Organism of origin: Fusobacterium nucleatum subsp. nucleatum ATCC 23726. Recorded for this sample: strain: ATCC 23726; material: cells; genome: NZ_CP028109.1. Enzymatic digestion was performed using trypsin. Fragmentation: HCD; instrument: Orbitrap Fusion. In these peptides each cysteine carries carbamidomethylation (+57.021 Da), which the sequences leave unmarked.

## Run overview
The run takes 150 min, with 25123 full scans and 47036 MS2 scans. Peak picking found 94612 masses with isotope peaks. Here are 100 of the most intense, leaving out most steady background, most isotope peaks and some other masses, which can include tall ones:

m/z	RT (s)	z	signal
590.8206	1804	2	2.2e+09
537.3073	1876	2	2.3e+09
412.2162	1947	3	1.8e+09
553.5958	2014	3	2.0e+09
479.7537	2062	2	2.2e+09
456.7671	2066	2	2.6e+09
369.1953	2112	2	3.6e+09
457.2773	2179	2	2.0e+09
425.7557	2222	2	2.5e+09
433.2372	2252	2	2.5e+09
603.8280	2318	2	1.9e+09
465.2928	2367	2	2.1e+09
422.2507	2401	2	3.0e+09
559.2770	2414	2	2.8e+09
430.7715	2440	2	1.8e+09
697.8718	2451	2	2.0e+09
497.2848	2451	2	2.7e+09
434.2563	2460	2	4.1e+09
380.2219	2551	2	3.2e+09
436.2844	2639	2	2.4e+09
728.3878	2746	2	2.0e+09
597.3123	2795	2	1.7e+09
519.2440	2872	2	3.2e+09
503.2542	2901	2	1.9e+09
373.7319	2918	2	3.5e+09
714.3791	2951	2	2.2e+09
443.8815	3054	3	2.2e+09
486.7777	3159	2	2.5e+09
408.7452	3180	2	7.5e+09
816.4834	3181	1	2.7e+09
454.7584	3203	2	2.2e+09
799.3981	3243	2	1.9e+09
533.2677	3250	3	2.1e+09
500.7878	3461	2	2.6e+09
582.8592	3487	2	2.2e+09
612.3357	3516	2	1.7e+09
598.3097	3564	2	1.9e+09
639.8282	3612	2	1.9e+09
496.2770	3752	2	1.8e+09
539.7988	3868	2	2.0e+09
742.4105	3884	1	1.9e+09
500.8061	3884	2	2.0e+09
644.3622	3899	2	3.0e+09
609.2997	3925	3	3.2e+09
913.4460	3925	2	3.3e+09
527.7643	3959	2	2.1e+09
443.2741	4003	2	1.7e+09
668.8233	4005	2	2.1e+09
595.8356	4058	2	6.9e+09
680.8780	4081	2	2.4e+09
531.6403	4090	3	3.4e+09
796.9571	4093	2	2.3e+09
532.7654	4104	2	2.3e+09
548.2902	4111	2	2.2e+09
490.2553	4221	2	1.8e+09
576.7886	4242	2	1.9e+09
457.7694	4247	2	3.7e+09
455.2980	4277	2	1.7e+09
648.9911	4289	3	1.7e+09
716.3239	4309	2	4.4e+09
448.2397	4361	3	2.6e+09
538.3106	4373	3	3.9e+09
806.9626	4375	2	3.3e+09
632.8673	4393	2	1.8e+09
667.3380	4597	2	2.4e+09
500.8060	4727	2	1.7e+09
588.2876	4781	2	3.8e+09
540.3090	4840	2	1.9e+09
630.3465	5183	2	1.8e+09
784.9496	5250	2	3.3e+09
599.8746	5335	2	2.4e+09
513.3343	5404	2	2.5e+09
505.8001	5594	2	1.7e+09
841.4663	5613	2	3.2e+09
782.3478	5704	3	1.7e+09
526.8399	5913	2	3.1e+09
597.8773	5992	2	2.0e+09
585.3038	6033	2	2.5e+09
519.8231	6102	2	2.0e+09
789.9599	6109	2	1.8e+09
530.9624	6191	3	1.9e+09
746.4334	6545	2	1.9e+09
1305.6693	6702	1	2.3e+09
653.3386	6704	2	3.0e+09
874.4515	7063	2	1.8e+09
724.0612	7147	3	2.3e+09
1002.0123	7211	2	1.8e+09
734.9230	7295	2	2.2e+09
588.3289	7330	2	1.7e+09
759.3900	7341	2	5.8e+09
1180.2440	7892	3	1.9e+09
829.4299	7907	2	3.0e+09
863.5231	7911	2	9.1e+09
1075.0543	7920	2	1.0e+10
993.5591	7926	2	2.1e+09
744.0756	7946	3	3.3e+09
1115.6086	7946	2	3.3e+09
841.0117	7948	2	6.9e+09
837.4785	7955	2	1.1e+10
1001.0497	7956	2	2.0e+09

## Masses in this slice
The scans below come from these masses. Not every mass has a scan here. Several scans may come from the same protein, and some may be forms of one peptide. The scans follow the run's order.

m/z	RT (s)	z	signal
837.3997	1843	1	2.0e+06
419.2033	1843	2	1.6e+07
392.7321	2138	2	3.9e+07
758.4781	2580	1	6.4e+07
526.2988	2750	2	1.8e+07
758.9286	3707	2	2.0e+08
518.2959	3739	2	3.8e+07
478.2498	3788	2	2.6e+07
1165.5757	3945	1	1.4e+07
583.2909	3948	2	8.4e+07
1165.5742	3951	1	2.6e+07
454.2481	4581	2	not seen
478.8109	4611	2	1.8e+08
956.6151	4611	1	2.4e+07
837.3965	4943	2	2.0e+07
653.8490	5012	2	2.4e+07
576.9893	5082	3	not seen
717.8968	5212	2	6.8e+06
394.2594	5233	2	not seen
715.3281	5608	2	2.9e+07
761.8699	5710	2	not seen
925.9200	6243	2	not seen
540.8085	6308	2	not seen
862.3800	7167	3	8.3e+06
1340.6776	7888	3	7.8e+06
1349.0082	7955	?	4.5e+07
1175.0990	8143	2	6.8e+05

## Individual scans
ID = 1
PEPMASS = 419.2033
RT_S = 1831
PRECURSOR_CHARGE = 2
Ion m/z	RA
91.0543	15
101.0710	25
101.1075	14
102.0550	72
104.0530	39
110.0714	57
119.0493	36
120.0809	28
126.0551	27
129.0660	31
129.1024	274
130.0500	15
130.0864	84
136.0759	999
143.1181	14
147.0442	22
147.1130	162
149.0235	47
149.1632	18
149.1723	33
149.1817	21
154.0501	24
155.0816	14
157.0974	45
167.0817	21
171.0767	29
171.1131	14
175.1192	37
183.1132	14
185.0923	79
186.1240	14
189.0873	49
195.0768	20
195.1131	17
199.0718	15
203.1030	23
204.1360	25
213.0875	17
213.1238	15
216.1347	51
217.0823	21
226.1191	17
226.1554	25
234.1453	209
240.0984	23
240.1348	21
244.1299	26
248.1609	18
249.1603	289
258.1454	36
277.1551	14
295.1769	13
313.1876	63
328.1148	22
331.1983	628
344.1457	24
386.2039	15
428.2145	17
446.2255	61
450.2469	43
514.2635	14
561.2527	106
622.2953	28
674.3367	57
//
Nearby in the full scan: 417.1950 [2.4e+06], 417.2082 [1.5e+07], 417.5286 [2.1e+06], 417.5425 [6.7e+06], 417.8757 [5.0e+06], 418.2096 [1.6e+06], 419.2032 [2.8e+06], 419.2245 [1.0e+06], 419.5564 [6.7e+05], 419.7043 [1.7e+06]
Call: YIDDPSK
Estimated confidence: 99%
Protein: Tex-like protein N-terminal domain protein (HMPREF0397_1448, D5RE13)
Peak annotations: y1 = 147.1130, y2 = 234.1453, y3 = 331.1983, y4 = 446.2255, y5 = 561.2527, y6 = 674.3367, b2 = 277.1551, y1-18 = 129.1024, y1-17 = 130.0864, y2-18 = 216.1347, y3-18 = 313.1876, y4-18 = 428.2145, a2 = 249.1603, internal PS-28 = 157.0974, internal PS-18 = 167.0817, internal PS = 185.0923, internal DP = 213.0875, internal DDP = 328.1148, internal IDD = 344.1457, immonium K = 101.1075, immonium Y = 136.0759

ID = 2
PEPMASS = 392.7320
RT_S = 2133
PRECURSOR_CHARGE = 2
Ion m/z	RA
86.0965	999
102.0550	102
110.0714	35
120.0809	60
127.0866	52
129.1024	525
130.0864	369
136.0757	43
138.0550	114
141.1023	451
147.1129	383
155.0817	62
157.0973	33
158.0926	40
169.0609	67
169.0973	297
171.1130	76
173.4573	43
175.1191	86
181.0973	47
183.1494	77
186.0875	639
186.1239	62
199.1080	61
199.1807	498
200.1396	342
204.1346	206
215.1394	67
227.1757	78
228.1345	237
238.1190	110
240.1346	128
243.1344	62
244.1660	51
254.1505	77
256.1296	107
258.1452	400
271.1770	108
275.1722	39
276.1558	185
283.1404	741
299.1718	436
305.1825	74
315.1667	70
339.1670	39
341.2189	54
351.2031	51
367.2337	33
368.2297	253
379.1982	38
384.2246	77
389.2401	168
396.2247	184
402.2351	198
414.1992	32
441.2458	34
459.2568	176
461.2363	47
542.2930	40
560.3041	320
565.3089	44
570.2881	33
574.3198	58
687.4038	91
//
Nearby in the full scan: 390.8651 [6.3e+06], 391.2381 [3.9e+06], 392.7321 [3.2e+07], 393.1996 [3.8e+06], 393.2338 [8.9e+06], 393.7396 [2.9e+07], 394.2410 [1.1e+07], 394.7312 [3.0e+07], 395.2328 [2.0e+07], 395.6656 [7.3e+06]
Call: PANIIEK
Estimated confidence: 85%
Peak annotations: y1 = 147.1129, y2 = 276.1558, y3 = 389.2401, y6 = 687.4038, b2 = 169.0973, b3 = 283.1404, b4 = 396.2247, y1-18 = 129.1024, y1-17 = 130.0864, y2-18 = 258.1452, b4-17 = 379.1982, a2 = 141.1023, a4 = 368.2297, internal AN-28 = 158.0926, internal AN = 186.0875, internal II-28 = 199.1807, internal NI-28 = 200.1396, internal IE-28 = 215.1394, internal II = 227.1757, internal NI = 228.1345, internal IE = 243.1344, internal ANI = 299.1718, internal NII = 341.2189, immonium L/I = 86.0965, immonium E = 102.0550

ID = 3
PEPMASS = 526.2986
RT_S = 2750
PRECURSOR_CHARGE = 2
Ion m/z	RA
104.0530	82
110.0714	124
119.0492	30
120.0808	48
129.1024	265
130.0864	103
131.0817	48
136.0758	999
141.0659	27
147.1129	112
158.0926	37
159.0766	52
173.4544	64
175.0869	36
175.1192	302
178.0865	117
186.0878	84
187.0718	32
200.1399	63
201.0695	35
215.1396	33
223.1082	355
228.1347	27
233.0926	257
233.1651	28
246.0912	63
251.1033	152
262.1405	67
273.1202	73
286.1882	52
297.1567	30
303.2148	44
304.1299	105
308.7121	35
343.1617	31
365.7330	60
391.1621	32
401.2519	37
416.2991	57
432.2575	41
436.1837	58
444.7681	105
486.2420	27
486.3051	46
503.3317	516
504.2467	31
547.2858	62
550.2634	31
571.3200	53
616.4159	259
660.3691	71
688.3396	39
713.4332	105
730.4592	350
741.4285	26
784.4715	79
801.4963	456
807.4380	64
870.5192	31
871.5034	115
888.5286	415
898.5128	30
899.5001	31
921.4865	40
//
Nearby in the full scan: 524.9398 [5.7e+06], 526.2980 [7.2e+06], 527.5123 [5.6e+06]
Call: YSANISLKR
Estimated confidence: 99%
Protein: MORN repeat protein (HMPREF0397_2085, D5RFV0)
Peak annotations: y1 = 175.1192, y2 = 303.2148, y3 = 416.2991, y4 = 503.3317, y5 = 616.4159, y5(2+) = 308.7121, y6 = 730.4592, y6(2+) = 365.7330, y7 = 801.4963, y7(2+) = 401.2519, y8 = 888.5286, y8(2+) = 444.7681, b2 = 251.1033, b4 = 436.1837, y1-17 = 158.0926, y2-17 = 286.1882, y4-17 = 486.3051, y6-17 = 713.4332, y7-17 = 784.4715, y8-18 = 870.5192, y8-17 = 871.5034, b2-18 = 233.0926, b3-18 = 304.1299, a2 = 223.1082, internal SA-28 = 131.0817, internal SA-18 = 141.0659, internal SA = 159.0766, internal AN = 186.0878, internal NI-28 = 200.1399, internal NI = 228.1347, internal SAN = 273.1202, immonium Y = 136.0758

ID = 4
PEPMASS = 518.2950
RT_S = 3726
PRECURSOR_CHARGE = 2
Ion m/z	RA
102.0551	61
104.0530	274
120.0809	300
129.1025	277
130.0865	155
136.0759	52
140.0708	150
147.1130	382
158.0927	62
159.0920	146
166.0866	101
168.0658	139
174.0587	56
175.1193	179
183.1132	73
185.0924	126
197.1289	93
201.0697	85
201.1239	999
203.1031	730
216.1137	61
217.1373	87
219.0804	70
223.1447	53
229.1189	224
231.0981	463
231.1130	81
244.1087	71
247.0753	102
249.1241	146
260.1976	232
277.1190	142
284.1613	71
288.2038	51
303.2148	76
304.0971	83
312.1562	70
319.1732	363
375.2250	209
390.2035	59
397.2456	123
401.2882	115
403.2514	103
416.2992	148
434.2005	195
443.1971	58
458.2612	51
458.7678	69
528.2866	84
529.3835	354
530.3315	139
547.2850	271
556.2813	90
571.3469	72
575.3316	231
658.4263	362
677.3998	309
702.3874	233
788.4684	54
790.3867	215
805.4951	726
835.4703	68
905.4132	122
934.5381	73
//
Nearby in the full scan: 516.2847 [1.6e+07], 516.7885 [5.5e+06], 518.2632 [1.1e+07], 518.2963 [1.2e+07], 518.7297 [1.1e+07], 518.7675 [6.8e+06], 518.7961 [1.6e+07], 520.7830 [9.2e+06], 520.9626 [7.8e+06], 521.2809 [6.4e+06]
Call: TEFELLRK
Estimated confidence: 99%
Protein: Phosphoheptose isomerase (gmhA, Q8R6A2)
Peak annotations: y1 = 147.1130, y2 = 303.2148, y3 = 416.2992, y4 = 529.3835, y5 = 658.4263, y6 = 805.4951, y6(2+) = 403.2514, y7 = 934.5381, b2 = 231.0981, y1-18 = 129.1025, y1-17 = 130.0865, y6-17 = 788.4684, y7-18(2+) = 458.7678, a2 = 203.1031, internal FEL = 390.2035, immonium E = 102.0551, immonium F = 120.0809
Likely interfering peptide: MDGWIDSGR (2+), giving y1 = 175.1193, b2 = 247.0753, b3 = 304.0971, y3 = 319.1732, y4 = 434.2005, y5 = 547.2850, y7 = 790.3867, y8 = 905.4132

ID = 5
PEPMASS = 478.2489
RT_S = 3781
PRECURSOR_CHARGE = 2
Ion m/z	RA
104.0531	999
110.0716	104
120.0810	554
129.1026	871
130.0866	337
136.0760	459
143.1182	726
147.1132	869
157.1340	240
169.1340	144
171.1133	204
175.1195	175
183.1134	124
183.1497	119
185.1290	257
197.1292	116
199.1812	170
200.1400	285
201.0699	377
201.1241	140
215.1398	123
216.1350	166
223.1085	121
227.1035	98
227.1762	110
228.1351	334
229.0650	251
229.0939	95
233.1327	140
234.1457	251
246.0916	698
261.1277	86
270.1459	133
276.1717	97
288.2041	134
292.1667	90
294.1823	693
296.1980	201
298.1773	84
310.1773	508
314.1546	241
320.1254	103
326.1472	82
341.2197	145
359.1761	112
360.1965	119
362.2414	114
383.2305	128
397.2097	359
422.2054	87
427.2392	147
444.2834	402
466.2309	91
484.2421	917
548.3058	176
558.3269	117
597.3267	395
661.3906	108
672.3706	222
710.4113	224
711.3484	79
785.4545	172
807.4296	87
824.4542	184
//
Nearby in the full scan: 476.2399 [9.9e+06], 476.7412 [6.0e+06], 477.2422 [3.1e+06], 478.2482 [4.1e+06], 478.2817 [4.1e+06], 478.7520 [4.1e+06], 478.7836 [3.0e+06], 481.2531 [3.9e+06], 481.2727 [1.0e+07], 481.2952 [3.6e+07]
Call: MNLISSYK
Estimated confidence: 99%
Protein: Phosphoheptose isomerase (gmhA, Q8R6A2)
Peak annotations: y1 = 147.1132, y2 = 310.1773, y3 = 397.2097, y4 = 484.2421, y5 = 597.3267, y6 = 710.4113, y7 = 824.4542, b2 = 246.0916, b3 = 359.1761, y1-18 = 129.1026, y1-17 = 130.0866, y2-18 = 292.1667, y4-18 = 466.2309, y7-17 = 807.4296, b2-17 = 229.0650, internal NLI = 341.2197, immonium M = 104.0531, immonium Y = 136.0760

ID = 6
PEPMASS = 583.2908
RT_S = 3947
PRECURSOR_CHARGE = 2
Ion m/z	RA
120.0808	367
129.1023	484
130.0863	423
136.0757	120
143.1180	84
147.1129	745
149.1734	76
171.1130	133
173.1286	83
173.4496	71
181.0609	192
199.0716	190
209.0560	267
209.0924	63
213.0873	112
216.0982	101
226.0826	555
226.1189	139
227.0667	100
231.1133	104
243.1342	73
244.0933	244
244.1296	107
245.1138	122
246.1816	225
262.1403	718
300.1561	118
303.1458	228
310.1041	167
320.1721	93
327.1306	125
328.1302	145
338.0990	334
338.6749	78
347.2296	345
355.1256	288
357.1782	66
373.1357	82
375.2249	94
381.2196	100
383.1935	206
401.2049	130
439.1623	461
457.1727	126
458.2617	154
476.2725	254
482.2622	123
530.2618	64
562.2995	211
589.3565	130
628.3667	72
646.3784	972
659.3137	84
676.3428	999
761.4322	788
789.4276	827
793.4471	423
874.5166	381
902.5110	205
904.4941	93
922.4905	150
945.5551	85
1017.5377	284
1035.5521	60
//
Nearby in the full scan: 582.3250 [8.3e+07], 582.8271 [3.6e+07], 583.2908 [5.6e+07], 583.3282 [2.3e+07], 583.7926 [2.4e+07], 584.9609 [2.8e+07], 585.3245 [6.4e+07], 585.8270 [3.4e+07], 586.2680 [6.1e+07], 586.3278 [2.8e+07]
Call: ENEFGLETVK
Estimated confidence: 99%
Protein: Tex-like protein N-terminal domain protein (HMPREF0397_1448, D5RE13)
Peak annotations: y1 = 147.1129, y2 = 246.1816, y3 = 347.2296, y4 = 476.2725, y5 = 589.3565, y6 = 646.3784, y7 = 793.4471, y8 = 922.4905, b2 = 244.0933, b3 = 373.1357, y1-18 = 129.1023, y1-17 = 130.0863, y4-18 = 458.2617, y6-18 = 628.3667, b2-18 = 226.0826, b2-17 = 227.0667, b3-18 = 355.1256, a2 = 216.0982, internal GLE = 300.1561, internal GLET = 401.2049, immonium F = 120.0808
Likely interfering peptide: YRIENLIDK (2+), giving y2 = 262.1403, b2 = 320.1721, y3 = 375.2249, b4 = 562.2995, b5 = 676.3428, b6 = 789.4276, b7 = 902.5110, b8 = 1017.5377

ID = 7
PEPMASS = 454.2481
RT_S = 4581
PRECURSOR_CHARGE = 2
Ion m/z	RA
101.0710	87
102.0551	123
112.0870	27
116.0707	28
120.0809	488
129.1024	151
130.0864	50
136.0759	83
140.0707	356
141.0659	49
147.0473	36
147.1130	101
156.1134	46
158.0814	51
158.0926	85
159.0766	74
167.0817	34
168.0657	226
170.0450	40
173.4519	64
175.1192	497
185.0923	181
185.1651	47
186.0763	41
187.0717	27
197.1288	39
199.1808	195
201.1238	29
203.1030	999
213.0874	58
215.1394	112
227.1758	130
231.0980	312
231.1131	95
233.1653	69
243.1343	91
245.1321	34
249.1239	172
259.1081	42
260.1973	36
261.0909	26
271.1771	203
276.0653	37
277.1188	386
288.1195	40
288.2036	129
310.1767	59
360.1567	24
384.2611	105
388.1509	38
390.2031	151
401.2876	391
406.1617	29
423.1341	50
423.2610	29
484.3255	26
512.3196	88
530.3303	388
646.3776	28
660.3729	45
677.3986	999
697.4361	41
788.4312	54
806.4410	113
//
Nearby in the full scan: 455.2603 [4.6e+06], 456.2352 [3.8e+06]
Relative to scan 4, the neutral mass is about 128.09 Da lighter. Recurring here: that scan's b2. Shifted by that mass: that scan's y2 to 175.1192 (y1 here), y3 to 288.2036 (y2 here), y4 to 401.2876 (y3 here), y5 to 530.3303 (y4 here), y6 to 677.3986 (y5 here).
Call: TEFELLR
Estimated confidence: 99%
Protein: Phosphoheptose isomerase (gmhA, Q8R6A2)
Peak annotations: y1 = 175.1192, y2 = 288.2036, y3 = 401.2876, y4 = 530.3303, y5 = 677.3986, y6 = 806.4410, b2 = 231.0980, y1-17 = 158.0926, y2-17 = 271.1771, y3-17 = 384.2611, y4-18 = 512.3196, y5-17 = 660.3729, y6-18 = 788.4312, b2-18 = 213.0874, b3-18 = 360.1567, a2 = 203.1030, internal LL-28 = 199.1808, internal EL-28 = 215.1394, internal LL = 227.1758, internal EL = 243.1343, internal EF-28 = 249.1239, internal EF-18 = 259.1081, internal EF = 277.1188, internal EFE-18 = 388.1509, internal FEL = 390.2031, internal EFE = 406.1617, immonium E = 102.0551, immonium R-17 = 112.0870, immonium F = 120.0809

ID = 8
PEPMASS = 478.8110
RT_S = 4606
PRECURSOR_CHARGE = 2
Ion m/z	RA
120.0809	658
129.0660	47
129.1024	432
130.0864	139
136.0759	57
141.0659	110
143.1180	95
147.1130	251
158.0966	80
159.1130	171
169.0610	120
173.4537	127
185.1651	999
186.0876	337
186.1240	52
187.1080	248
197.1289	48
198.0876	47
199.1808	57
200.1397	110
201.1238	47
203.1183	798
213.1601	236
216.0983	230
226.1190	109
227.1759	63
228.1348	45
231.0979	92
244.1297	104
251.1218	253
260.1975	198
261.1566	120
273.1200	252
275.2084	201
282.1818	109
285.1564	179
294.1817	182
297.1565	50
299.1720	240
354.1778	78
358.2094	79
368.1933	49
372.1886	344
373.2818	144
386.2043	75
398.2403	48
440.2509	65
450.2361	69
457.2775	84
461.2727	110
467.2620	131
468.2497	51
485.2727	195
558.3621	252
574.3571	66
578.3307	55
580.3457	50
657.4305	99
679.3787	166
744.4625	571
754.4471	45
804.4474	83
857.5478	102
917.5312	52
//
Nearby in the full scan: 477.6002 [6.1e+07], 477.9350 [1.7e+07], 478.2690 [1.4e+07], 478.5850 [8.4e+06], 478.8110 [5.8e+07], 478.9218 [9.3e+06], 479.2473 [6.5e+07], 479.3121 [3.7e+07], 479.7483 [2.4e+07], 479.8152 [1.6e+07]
Call: VLSVGQIIK
Estimated confidence: 99%
Protein: Tex-like protein N-terminal domain protein (HMPREF0397_1448, D5RE13)
Peak annotations: y1 = 147.1130, y2 = 260.1975, y3 = 373.2818, y5 = 558.3621, y6 = 657.4305, y7 = 744.4625, y8 = 857.5478, b2 = 213.1601, y1-18 = 129.1024, y1-17 = 130.0864, b3-18 = 282.1818, a2 = 185.1651, internal SVG-18 = 226.1190, internal SVG = 244.1297, internal VGQ = 285.1564, internal GQI = 299.1720, internal SVGQ = 372.1886, internal VGQI = 398.2403
Likely interfering peptide: ANTNILTEIADKK (3+), giving b2 = 186.0876, y2 = 275.2084, y4 = 461.2727, y5 = 574.3571, y7 = 804.4474, y8 = 917.5312

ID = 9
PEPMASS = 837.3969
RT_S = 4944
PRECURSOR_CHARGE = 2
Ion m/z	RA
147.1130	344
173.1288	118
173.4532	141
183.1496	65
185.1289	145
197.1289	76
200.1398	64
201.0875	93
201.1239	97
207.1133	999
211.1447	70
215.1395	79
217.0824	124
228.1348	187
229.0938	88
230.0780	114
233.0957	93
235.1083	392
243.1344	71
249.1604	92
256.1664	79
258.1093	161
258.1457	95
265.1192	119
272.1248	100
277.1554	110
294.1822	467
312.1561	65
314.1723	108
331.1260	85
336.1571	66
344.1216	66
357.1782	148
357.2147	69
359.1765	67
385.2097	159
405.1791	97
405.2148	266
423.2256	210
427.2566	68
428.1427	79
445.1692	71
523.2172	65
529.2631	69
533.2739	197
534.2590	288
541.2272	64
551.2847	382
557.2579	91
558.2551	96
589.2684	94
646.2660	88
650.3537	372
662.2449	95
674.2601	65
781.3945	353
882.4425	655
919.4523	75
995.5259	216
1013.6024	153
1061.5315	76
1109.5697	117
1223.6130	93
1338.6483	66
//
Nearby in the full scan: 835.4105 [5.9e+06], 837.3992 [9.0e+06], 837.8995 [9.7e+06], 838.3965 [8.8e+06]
Call: AYTDNNLTMVQEFK
Estimated confidence: 99%
Protein: MORN repeat protein (HMPREF0397_2085, D5RFV0)
Peak annotations: y1 = 147.1130, y2 = 294.1822, y3 = 423.2256, y4 = 551.2847, y5 = 650.3537, y6 = 781.3945, y7 = 882.4425, y8 = 995.5259, y9 = 1109.5697, y10 = 1223.6130, y11 = 1338.6483, b2 = 235.1083, b3 = 336.1571, y2-17 = 277.1554, y3-18 = 405.2148, y4-18 = 533.2739, y4-17 = 534.2590, b6-17 = 662.2449, a2 = 207.1133, internal LT-18 = 197.1289, internal NL-28 = 200.1398, internal LT = 215.1395, internal TD = 217.0824, internal NL = 228.1348, internal NN = 229.0938, internal DN = 230.0780, internal TM = 233.0957, internal QE = 258.1093, internal YT = 265.1192, internal TDN = 331.1260, internal DNN = 344.1216, internal VQE = 357.1782, internal MVQ = 359.1765, internal QEF = 405.1791, internal TDNN = 445.1692

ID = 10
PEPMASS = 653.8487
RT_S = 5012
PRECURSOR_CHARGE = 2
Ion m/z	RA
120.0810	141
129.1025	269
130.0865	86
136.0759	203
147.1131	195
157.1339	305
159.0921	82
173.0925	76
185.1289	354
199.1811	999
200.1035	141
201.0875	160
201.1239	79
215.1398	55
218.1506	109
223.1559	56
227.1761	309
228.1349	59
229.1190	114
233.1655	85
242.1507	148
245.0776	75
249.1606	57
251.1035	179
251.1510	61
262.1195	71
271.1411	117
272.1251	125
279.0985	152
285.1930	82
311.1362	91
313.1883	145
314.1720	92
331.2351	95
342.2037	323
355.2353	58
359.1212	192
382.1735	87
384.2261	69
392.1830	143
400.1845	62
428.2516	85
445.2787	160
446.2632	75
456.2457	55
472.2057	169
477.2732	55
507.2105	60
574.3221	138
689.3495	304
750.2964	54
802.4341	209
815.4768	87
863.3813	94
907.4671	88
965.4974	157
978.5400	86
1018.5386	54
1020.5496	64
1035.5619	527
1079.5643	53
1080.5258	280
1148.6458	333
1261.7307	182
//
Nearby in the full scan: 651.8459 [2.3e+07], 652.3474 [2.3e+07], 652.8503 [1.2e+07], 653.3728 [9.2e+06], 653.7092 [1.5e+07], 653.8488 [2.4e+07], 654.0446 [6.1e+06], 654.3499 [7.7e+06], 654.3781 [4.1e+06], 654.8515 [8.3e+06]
Call: LLDYIDENLAK
Estimated confidence: 99%
Protein: MORN repeat protein (HMPREF0397_2085, D5RFV0)
Peak annotations: y1 = 147.1131, y2 = 218.1506, y3 = 331.2351, y4 = 445.2787, y5 = 574.3221, y6 = 689.3495, y7 = 802.4341, y8 = 965.4974, y9 = 1080.5258, b2 = 227.1761, b3 = 342.2037, y1-18 = 129.1025, y1-17 = 130.0865, y2-17 = 201.1239, y4-17 = 428.2516, a2 = 199.1811, internal DEN = 359.1212, internal LDY = 392.1830, internal IDEN = 472.2057, internal DYID = 507.2105, immonium Y = 136.0759
Likely interfering peptide: LAEAAGAIIIGYNVRPTTK (3+), giving b2 = 185.1289, b3 = 314.1720, y4 = 446.2632, b5 = 456.2457, y7 = 815.4768, y8 = 978.5400, y9 = 1035.5619, y10 = 1148.6458, y11 = 1261.7307

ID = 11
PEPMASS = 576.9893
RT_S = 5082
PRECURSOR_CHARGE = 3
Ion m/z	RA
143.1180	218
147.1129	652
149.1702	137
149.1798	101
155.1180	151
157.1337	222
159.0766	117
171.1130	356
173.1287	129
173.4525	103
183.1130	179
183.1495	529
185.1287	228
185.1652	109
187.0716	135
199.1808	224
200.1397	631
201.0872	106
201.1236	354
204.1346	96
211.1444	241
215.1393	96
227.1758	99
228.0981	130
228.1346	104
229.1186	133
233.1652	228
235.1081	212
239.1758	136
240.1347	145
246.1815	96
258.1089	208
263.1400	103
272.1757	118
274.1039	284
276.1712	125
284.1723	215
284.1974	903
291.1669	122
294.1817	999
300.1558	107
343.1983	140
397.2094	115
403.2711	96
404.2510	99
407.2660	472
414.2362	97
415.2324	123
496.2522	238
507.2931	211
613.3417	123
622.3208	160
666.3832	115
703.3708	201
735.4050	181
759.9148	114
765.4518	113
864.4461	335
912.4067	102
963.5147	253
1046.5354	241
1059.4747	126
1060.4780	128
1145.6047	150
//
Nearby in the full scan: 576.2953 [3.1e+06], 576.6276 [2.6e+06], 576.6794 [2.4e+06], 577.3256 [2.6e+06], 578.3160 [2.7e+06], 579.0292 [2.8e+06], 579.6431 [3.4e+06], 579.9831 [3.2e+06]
Call: IPLGEQKVELDFNVK
Estimated confidence: 99%
Protein: MORN repeat protein (HMPREF0397_2085, D5RFV0)
Peak annotations: y1 = 147.1129, y2 = 246.1815, y4 = 507.2931, y5 = 622.3208, y6 = 735.4050, y7 = 864.4461, y8 = 963.5147, y12(2+) = 703.3708, y13(2+) = 759.9148, b2 = 211.1444, y3-17 = 343.1983, a2 = 183.1495, internal LGE = 300.1558, internal PLGE = 397.2094

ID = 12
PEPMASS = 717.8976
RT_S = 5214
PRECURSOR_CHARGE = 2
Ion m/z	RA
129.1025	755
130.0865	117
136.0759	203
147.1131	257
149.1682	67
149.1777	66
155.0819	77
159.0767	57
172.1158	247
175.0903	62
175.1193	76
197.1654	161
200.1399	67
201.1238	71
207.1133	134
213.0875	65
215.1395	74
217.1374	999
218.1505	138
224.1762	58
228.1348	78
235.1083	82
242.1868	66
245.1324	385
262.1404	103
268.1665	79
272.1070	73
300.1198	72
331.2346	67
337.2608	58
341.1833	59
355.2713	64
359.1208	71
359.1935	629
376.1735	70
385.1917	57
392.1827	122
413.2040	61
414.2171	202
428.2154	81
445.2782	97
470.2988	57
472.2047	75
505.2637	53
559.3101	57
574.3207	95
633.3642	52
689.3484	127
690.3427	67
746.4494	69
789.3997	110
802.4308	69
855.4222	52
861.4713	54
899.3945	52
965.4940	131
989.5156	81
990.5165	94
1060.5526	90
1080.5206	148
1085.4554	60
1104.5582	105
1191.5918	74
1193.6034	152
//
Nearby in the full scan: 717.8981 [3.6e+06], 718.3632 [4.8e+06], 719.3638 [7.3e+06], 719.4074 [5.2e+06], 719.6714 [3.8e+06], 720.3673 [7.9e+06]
Relative to scan 10, the neutral mass is about 128.10 Da heavier. Recurring here: scan 10's y2, y3, y4, y5, y6, y7, y8 and y9. Moved by the same mass: scan 10's b2 to 355.2713 (b3 here), b3 to 470.2988 (b4 here).
Call: KLLDYIDENLAK
Estimated confidence: 99%
Protein: MORN repeat protein (HMPREF0397_2085, D5RFV0)
Peak annotations: y1 = 147.1131, y2 = 218.1505, y3 = 331.2346, y4 = 445.2782, y5 = 574.3207, y6 = 689.3484, y7 = 802.4308, y8 = 965.4940, y9 = 1080.5206, y10 = 1193.6034, b2 = 242.1868, b3 = 355.2713, b4 = 470.2988, b5 = 633.3642, b6 = 746.4494, b7 = 861.4713, b8 = 990.5165, b9 = 1104.5582, y1-18 = 129.1025, y1-17 = 130.0865, y2-18 = 200.1399, y2-17 = 201.1238, b2-18 = 224.1762, b3-18 = 337.2608, internal DEN = 359.1208, internal LDY = 392.1827, internal ENLA = 428.2154, internal IDEN = 472.2047, internal LLDY = 505.2637, immonium Y = 136.0759

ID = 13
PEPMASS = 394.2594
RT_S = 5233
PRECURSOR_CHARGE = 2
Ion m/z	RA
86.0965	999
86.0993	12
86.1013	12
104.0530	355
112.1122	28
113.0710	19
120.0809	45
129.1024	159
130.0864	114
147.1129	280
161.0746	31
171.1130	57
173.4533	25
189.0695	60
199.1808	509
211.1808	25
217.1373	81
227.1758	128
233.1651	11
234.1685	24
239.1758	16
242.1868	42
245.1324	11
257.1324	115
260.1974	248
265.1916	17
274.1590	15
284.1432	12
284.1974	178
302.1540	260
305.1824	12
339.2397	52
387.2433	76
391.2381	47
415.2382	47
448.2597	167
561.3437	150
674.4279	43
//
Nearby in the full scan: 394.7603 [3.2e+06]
Call: LLLGMIK
Estimated confidence: 99%
Protein: MORN repeat protein (HMPREF0397_2085, D5RFV0)
Peak annotations: y1 = 147.1129, y2 = 260.1974, y3 = 391.2381, y4 = 448.2597, y5 = 561.3437, y6 = 674.4279, b2 = 227.1758, y1-18 = 129.1024, y1-17 = 130.0864, y2-18 = 242.1868, a2 = 199.1808, internal GM-28 = 161.0746, internal LG = 171.1130, internal GM = 189.0695, internal MI-28 = 217.1373, internal MI = 245.1324, internal LLG = 284.1974, internal LGM = 302.1540, internal LLGM = 415.2382, immonium L/I = 86.0965, immonium M = 104.0530

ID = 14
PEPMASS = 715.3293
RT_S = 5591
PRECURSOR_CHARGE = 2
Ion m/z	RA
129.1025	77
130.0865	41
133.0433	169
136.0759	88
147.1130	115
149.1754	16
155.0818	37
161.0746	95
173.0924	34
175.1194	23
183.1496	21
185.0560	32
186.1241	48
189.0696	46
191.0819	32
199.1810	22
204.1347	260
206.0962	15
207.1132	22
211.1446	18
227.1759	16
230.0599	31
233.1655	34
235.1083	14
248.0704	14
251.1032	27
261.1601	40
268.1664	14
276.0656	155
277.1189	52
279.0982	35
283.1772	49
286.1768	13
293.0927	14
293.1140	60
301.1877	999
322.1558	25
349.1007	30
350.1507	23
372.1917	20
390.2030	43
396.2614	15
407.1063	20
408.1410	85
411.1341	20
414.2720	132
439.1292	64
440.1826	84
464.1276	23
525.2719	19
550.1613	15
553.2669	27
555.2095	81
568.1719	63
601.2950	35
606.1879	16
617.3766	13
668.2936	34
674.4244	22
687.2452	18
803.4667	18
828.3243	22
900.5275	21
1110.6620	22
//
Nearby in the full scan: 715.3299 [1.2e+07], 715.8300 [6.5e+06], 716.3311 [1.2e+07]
Call: GMCDYEFIIPGK
Estimated confidence: 99%
Protein: Phosphoheptose isomerase (gmhA, Q8R6A2)
Peak annotations: y1 = 147.1130, y2 = 204.1347, y3 = 301.1877, y4 = 414.2720, y6 = 674.4244, y7 = 803.4667, b2 = 189.0696, b3 = 349.1007, b4 = 464.1276, y1-18 = 129.1025, y1-17 = 130.0865, y2-18 = 186.1241, y3-18 = 283.1772, y4-18 = 396.2614, a2 = 161.0746, internal PG = 155.0818, internal IP-28 = 183.1496, internal II-28 = 199.1810, internal IP = 211.1446, internal II = 227.1759, internal FI-28 = 233.1655, internal CD-28 = 248.0704, internal DY-28 = 251.1032, internal FI = 261.1601, internal IPG = 268.1664, internal CD = 276.0656, internal EF = 277.1189, internal DY = 279.0982, internal YE = 293.1140, internal EFI-18 = 372.1917, internal EFI = 390.2030, internal MCD = 407.1063, internal DYE = 408.1410, internal CDY = 439.1292, internal YEF = 440.1826, internal YEFI = 553.2669, internal DYEF = 555.2095, internal CDYE = 568.1719, immonium C(cam) = 133.0433, immonium Y = 136.0759

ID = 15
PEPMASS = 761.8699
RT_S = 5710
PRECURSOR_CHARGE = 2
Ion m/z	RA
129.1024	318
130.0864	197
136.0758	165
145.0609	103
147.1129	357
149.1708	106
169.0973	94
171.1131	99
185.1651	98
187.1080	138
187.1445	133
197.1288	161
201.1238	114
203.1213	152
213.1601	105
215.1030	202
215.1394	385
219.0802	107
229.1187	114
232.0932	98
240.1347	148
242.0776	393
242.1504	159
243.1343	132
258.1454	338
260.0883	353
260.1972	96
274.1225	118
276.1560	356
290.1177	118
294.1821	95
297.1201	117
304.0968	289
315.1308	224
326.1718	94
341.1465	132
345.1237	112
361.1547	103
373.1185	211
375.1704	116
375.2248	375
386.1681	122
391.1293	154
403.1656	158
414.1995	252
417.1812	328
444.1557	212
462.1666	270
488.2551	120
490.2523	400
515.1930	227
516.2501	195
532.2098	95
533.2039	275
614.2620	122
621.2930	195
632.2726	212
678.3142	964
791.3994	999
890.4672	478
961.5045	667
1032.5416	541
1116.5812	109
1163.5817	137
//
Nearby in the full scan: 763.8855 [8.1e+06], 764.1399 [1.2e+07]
Call: unknown

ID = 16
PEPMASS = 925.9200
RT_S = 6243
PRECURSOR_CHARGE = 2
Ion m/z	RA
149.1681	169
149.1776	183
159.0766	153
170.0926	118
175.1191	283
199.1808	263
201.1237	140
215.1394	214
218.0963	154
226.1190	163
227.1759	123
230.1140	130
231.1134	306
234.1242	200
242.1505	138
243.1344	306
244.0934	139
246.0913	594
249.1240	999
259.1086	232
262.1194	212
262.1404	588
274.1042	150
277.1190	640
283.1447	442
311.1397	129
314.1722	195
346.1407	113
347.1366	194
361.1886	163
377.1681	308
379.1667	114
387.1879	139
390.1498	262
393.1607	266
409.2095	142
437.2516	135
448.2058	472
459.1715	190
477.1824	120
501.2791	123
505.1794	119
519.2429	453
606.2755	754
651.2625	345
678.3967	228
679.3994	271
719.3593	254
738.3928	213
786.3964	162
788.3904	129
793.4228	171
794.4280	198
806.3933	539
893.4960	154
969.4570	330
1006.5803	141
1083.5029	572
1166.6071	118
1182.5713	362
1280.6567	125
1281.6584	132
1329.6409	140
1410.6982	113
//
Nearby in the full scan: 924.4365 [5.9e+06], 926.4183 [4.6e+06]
Call: EFMNFVNYSLSAADDK
Estimated confidence: 99%
Protein: MORN repeat protein (HMPREF0397_2085, D5RFV0)
Peak annotations: y2 = 262.1404, y3 = 377.1681, y4 = 448.2058, y5 = 519.2429, y6 = 606.2755, y7 = 719.3593, y8 = 806.3933, y9 = 969.4570, y10 = 1083.5029, y11 = 1182.5713, y12 = 1329.6409, b2 = 277.1190, b2-18 = 259.1086, b3-18 = 390.1498, b4-17 = 505.1794, b5-18 = 651.2625, a2 = 249.1240, internal SA = 159.0766, internal SL = 201.1237, internal MN-28 = 218.0963, internal SAA = 230.1140, internal NF-28 = 234.1242, internal MN = 246.0913, internal NF = 262.1194, internal NFV = 361.1886, internal FMN = 393.1607

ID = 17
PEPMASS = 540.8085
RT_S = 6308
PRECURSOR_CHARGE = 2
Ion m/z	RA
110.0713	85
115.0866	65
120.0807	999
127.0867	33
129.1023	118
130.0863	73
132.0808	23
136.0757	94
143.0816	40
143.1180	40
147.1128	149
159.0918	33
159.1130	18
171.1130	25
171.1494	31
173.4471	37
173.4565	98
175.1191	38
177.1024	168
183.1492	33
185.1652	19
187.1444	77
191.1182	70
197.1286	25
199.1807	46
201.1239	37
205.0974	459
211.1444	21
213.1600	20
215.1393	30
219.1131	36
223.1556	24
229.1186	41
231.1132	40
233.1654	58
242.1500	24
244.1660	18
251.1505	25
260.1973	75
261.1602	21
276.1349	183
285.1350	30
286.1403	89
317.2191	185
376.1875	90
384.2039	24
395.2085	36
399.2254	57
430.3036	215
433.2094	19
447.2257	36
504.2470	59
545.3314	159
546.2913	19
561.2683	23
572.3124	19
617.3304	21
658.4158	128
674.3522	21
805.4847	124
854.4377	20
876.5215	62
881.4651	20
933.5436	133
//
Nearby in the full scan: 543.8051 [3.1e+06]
Call: FGAFIDIGLK
Estimated confidence: 99%
Protein: Tex-like protein N-terminal domain protein (HMPREF0397_1448, D5RE13)
Peak annotations: y1 = 147.1128, y2 = 260.1973, y3 = 317.2191, y4 = 430.3036, y5 = 545.3314, y6 = 658.4158, y7 = 805.4847, y8 = 876.5215, y9 = 933.5436, b2 = 205.0974, b3 = 276.1349, y1-18 = 129.1023, y1-17 = 130.0863, a2 = 177.1024, internal IG-28 = 143.1180, internal IG = 171.1130, internal AF-28 = 191.1182, internal ID-28 = 201.1239, internal AF = 219.1131, internal ID = 229.1186, internal FI-28 = 233.1654, internal FI = 261.1602, internal DIG = 286.1403, internal FID = 376.1875, internal IDIG = 399.2254, internal AFID = 447.2257, immonium F = 120.0807

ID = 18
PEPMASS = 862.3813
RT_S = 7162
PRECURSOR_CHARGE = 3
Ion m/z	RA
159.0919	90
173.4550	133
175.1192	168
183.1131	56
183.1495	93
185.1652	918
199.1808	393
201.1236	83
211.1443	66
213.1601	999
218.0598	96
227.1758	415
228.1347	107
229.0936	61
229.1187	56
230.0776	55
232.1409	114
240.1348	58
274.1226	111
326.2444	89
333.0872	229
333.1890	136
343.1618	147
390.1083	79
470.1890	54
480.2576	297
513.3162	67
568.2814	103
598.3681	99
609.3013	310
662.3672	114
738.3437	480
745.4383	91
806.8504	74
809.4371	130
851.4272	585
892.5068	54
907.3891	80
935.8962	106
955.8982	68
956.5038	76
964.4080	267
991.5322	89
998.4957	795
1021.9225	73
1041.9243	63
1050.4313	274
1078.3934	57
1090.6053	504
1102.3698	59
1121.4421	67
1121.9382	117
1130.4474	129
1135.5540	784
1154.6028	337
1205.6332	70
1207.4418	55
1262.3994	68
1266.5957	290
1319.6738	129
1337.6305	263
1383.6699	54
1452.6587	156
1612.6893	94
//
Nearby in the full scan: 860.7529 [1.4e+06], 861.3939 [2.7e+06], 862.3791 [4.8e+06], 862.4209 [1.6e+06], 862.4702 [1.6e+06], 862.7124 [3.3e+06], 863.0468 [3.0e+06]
Call: VLICGN[+0.9840]GGSNCDAMHFIEEFTGR
Estimated confidence: 99%
Protein: Phosphoheptose isomerase (gmhA, Q8R6A2)
Peak annotations: y1 = 175.1192, y2 = 232.1409, y3 = 333.1890, y4 = 480.2576, y5 = 609.3013, y6 = 738.3437, y7 = 851.4272, y8 = 998.4957, y9 = 1135.5540, y9(2+) = 568.2814, y10 = 1266.5957, y11 = 1337.6305, y12 = 1452.6587, y13 = 1612.6893, y13(2+) = 806.8504, y15(2+) = 907.3891, y16(2+) = 935.8962, y17(2+) = 964.4080, y18(2+) = 1021.9225, y19(2+) = 1050.4313, y20(2+) = 1130.4474, b2 = 213.1601, b3 = 326.2444, y17-17(2+) = 955.8982, y19-17(2+) = 1041.9243, y20-18(2+) = 1121.4421, y20-17(2+) = 1121.9382, a2 = 185.1652, internal LI-28 = 199.1808, internal CG = 218.0598, internal LI = 227.1758, internal GN[+0.9840]G = 230.0776, internal IC = 274.1226, internal CGN[+0.9840] = 333.0872, internal NCD = 390.1083

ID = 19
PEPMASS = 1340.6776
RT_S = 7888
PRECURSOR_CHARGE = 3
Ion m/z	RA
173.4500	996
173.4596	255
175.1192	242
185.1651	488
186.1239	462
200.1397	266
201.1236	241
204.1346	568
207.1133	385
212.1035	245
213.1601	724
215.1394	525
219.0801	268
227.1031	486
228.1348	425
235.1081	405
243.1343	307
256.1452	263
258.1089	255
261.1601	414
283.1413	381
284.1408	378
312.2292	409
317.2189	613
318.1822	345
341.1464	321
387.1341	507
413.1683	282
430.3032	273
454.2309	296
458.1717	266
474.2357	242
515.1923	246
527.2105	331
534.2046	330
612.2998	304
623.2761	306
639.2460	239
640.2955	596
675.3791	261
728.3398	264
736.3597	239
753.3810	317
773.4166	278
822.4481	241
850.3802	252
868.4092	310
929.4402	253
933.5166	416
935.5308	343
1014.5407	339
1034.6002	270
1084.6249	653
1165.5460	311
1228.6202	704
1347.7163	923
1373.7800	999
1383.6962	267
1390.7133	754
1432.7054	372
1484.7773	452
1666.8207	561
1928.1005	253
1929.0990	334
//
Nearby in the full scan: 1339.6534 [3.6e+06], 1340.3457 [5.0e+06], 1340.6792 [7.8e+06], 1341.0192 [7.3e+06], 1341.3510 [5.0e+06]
Call: AYEQM[+15.9949]AGFLVIPEGEN[+0.9840]ILDNTVIHPESYGIAEAILGK isolated at M+1
Estimated confidence: 40%
Other contenders: AYEQM[+15.9949]AGFLVIPEGENILDN[+0.9840]TVIHPESYGIAEAILGK isolated at M+1 40%; AYEQM[+15.9949]AGFLVIPEGENILDNTVIHPESYGIAEAILGK isolated at M+2 10%
Protein: Tex-like protein N-terminal domain protein (HMPREF0397_1448, D5RE13)
Peak annotations under the best match: y2 = 204.1346, y3 = 317.2189, y4 = 430.3032, y13 = 1347.7163, y14 = 1484.7773, y26(2+) = 1390.7133, b2 = 235.1081, b5 = 639.2460, y2-18 = 186.1239, b8-64 = 850.3802, a2 = 207.1133

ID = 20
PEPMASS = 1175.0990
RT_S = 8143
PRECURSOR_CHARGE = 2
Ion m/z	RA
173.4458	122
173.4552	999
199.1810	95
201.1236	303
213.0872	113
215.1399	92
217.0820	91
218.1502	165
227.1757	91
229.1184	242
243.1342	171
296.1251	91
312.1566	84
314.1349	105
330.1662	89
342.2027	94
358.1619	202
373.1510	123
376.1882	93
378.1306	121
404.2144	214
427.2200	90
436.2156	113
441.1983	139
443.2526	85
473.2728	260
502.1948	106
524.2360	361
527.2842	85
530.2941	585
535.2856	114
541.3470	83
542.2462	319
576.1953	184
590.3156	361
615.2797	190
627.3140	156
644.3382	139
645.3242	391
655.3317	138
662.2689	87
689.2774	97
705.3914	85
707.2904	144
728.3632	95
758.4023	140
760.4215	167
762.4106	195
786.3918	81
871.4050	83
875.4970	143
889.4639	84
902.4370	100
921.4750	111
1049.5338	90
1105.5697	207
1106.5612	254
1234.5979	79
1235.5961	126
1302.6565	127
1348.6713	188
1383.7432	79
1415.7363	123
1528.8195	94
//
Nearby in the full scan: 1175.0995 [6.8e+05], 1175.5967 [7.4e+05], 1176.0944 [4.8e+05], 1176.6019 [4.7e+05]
Call: unknown
Some peaks fit a peptide that may have been co-isolated: ESDFDLILLDNALEGISVGEAK (2+), giving b2 = 217.0820, y2 = 218.1502, y4 = 404.2144, y6 = 590.3156, b6 = 707.2904, y8 = 760.4215, y9 = 889.4639, y13 = 1302.6565, y14 = 1415.7363, y15 = 1528.8195

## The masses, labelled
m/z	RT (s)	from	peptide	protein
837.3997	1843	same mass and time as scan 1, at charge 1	YIDDPSK	Tex-like protein N-terminal domain protein (D5RE13)
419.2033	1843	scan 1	YIDDPSK	Tex-like protein N-terminal domain protein (D5RE13)
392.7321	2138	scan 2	PANIIEK	-
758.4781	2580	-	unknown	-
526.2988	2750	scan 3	YSANISLKR	MORN repeat protein (D5RFV0)
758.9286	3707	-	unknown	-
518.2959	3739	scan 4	TEFELLRK	gmhA
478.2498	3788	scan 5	MNLISSYK	gmhA
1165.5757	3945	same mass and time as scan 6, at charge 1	ENEFGLETVK	Tex-like protein N-terminal domain protein (D5RE13)
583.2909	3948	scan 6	ENEFGLETVK	Tex-like protein N-terminal domain protein (D5RE13)
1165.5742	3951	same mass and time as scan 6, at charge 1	ENEFGLETVK	Tex-like protein N-terminal domain protein (D5RE13)
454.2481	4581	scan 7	TEFELLR	gmhA
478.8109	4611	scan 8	VLSVGQIIK	Tex-like protein N-terminal domain protein (D5RE13)
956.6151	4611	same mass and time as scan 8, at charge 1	VLSVGQIIK	Tex-like protein N-terminal domain protein (D5RE13)
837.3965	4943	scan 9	AYTDNNLTMVQEFK	MORN repeat protein (D5RFV0)
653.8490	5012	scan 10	LLDYIDENLAK	MORN repeat protein (D5RFV0)
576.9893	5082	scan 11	IPLGEQKVELDFNVK	MORN repeat protein (D5RFV0)
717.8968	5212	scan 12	KLLDYIDENLAK	MORN repeat protein (D5RFV0)
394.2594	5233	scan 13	LLLGMIK	MORN repeat protein (D5RFV0)
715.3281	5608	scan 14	GMCDYEFIIPGK	gmhA
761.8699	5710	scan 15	unknown	-
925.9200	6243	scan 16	EFMNFVNYSLSAADDK	MORN repeat protein (D5RFV0)
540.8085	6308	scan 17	FGAFIDIGLK	Tex-like protein N-terminal domain protein (D5RE13)
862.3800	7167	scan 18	VLICGN[+0.9840]GGSNCDAMHFIEEFTGR	gmhA
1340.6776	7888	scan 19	AYEQM[+15.9949]AGFLVIPEGEN[+0.9840]ILDNTVIHPESYGIAEAILGK isolated at M+1 (uncertain)	Tex-like protein N-terminal domain protein (D5RE13)
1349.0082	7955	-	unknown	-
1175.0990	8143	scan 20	unknown	-

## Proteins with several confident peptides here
- Scans 1, 6, 8, 17 and 19: 5 peptides of Tex-like protein N-terminal domain protein (HMPREF0397_1448, D5RE13). These scans cover residues 540-576, 606-615, 663-672 and 686-701 of its 722 residues.
- Scans 3, 9, 10, 11, 12, 13 and 16: 7 peptides of MORN repeat protein (HMPREF0397_2085, D5RFV0). These scans cover residues 28-49, 58-69, 75-83, 104-119 and 203-216 of its 343 residues.
- Scans 4, 5, 7, 14 and 18: 5 peptides of Phosphoheptose isomerase (gmhA, Q8R6A2). These scans cover residues 1-16, 44-66 and 151-162 of its 194 residues.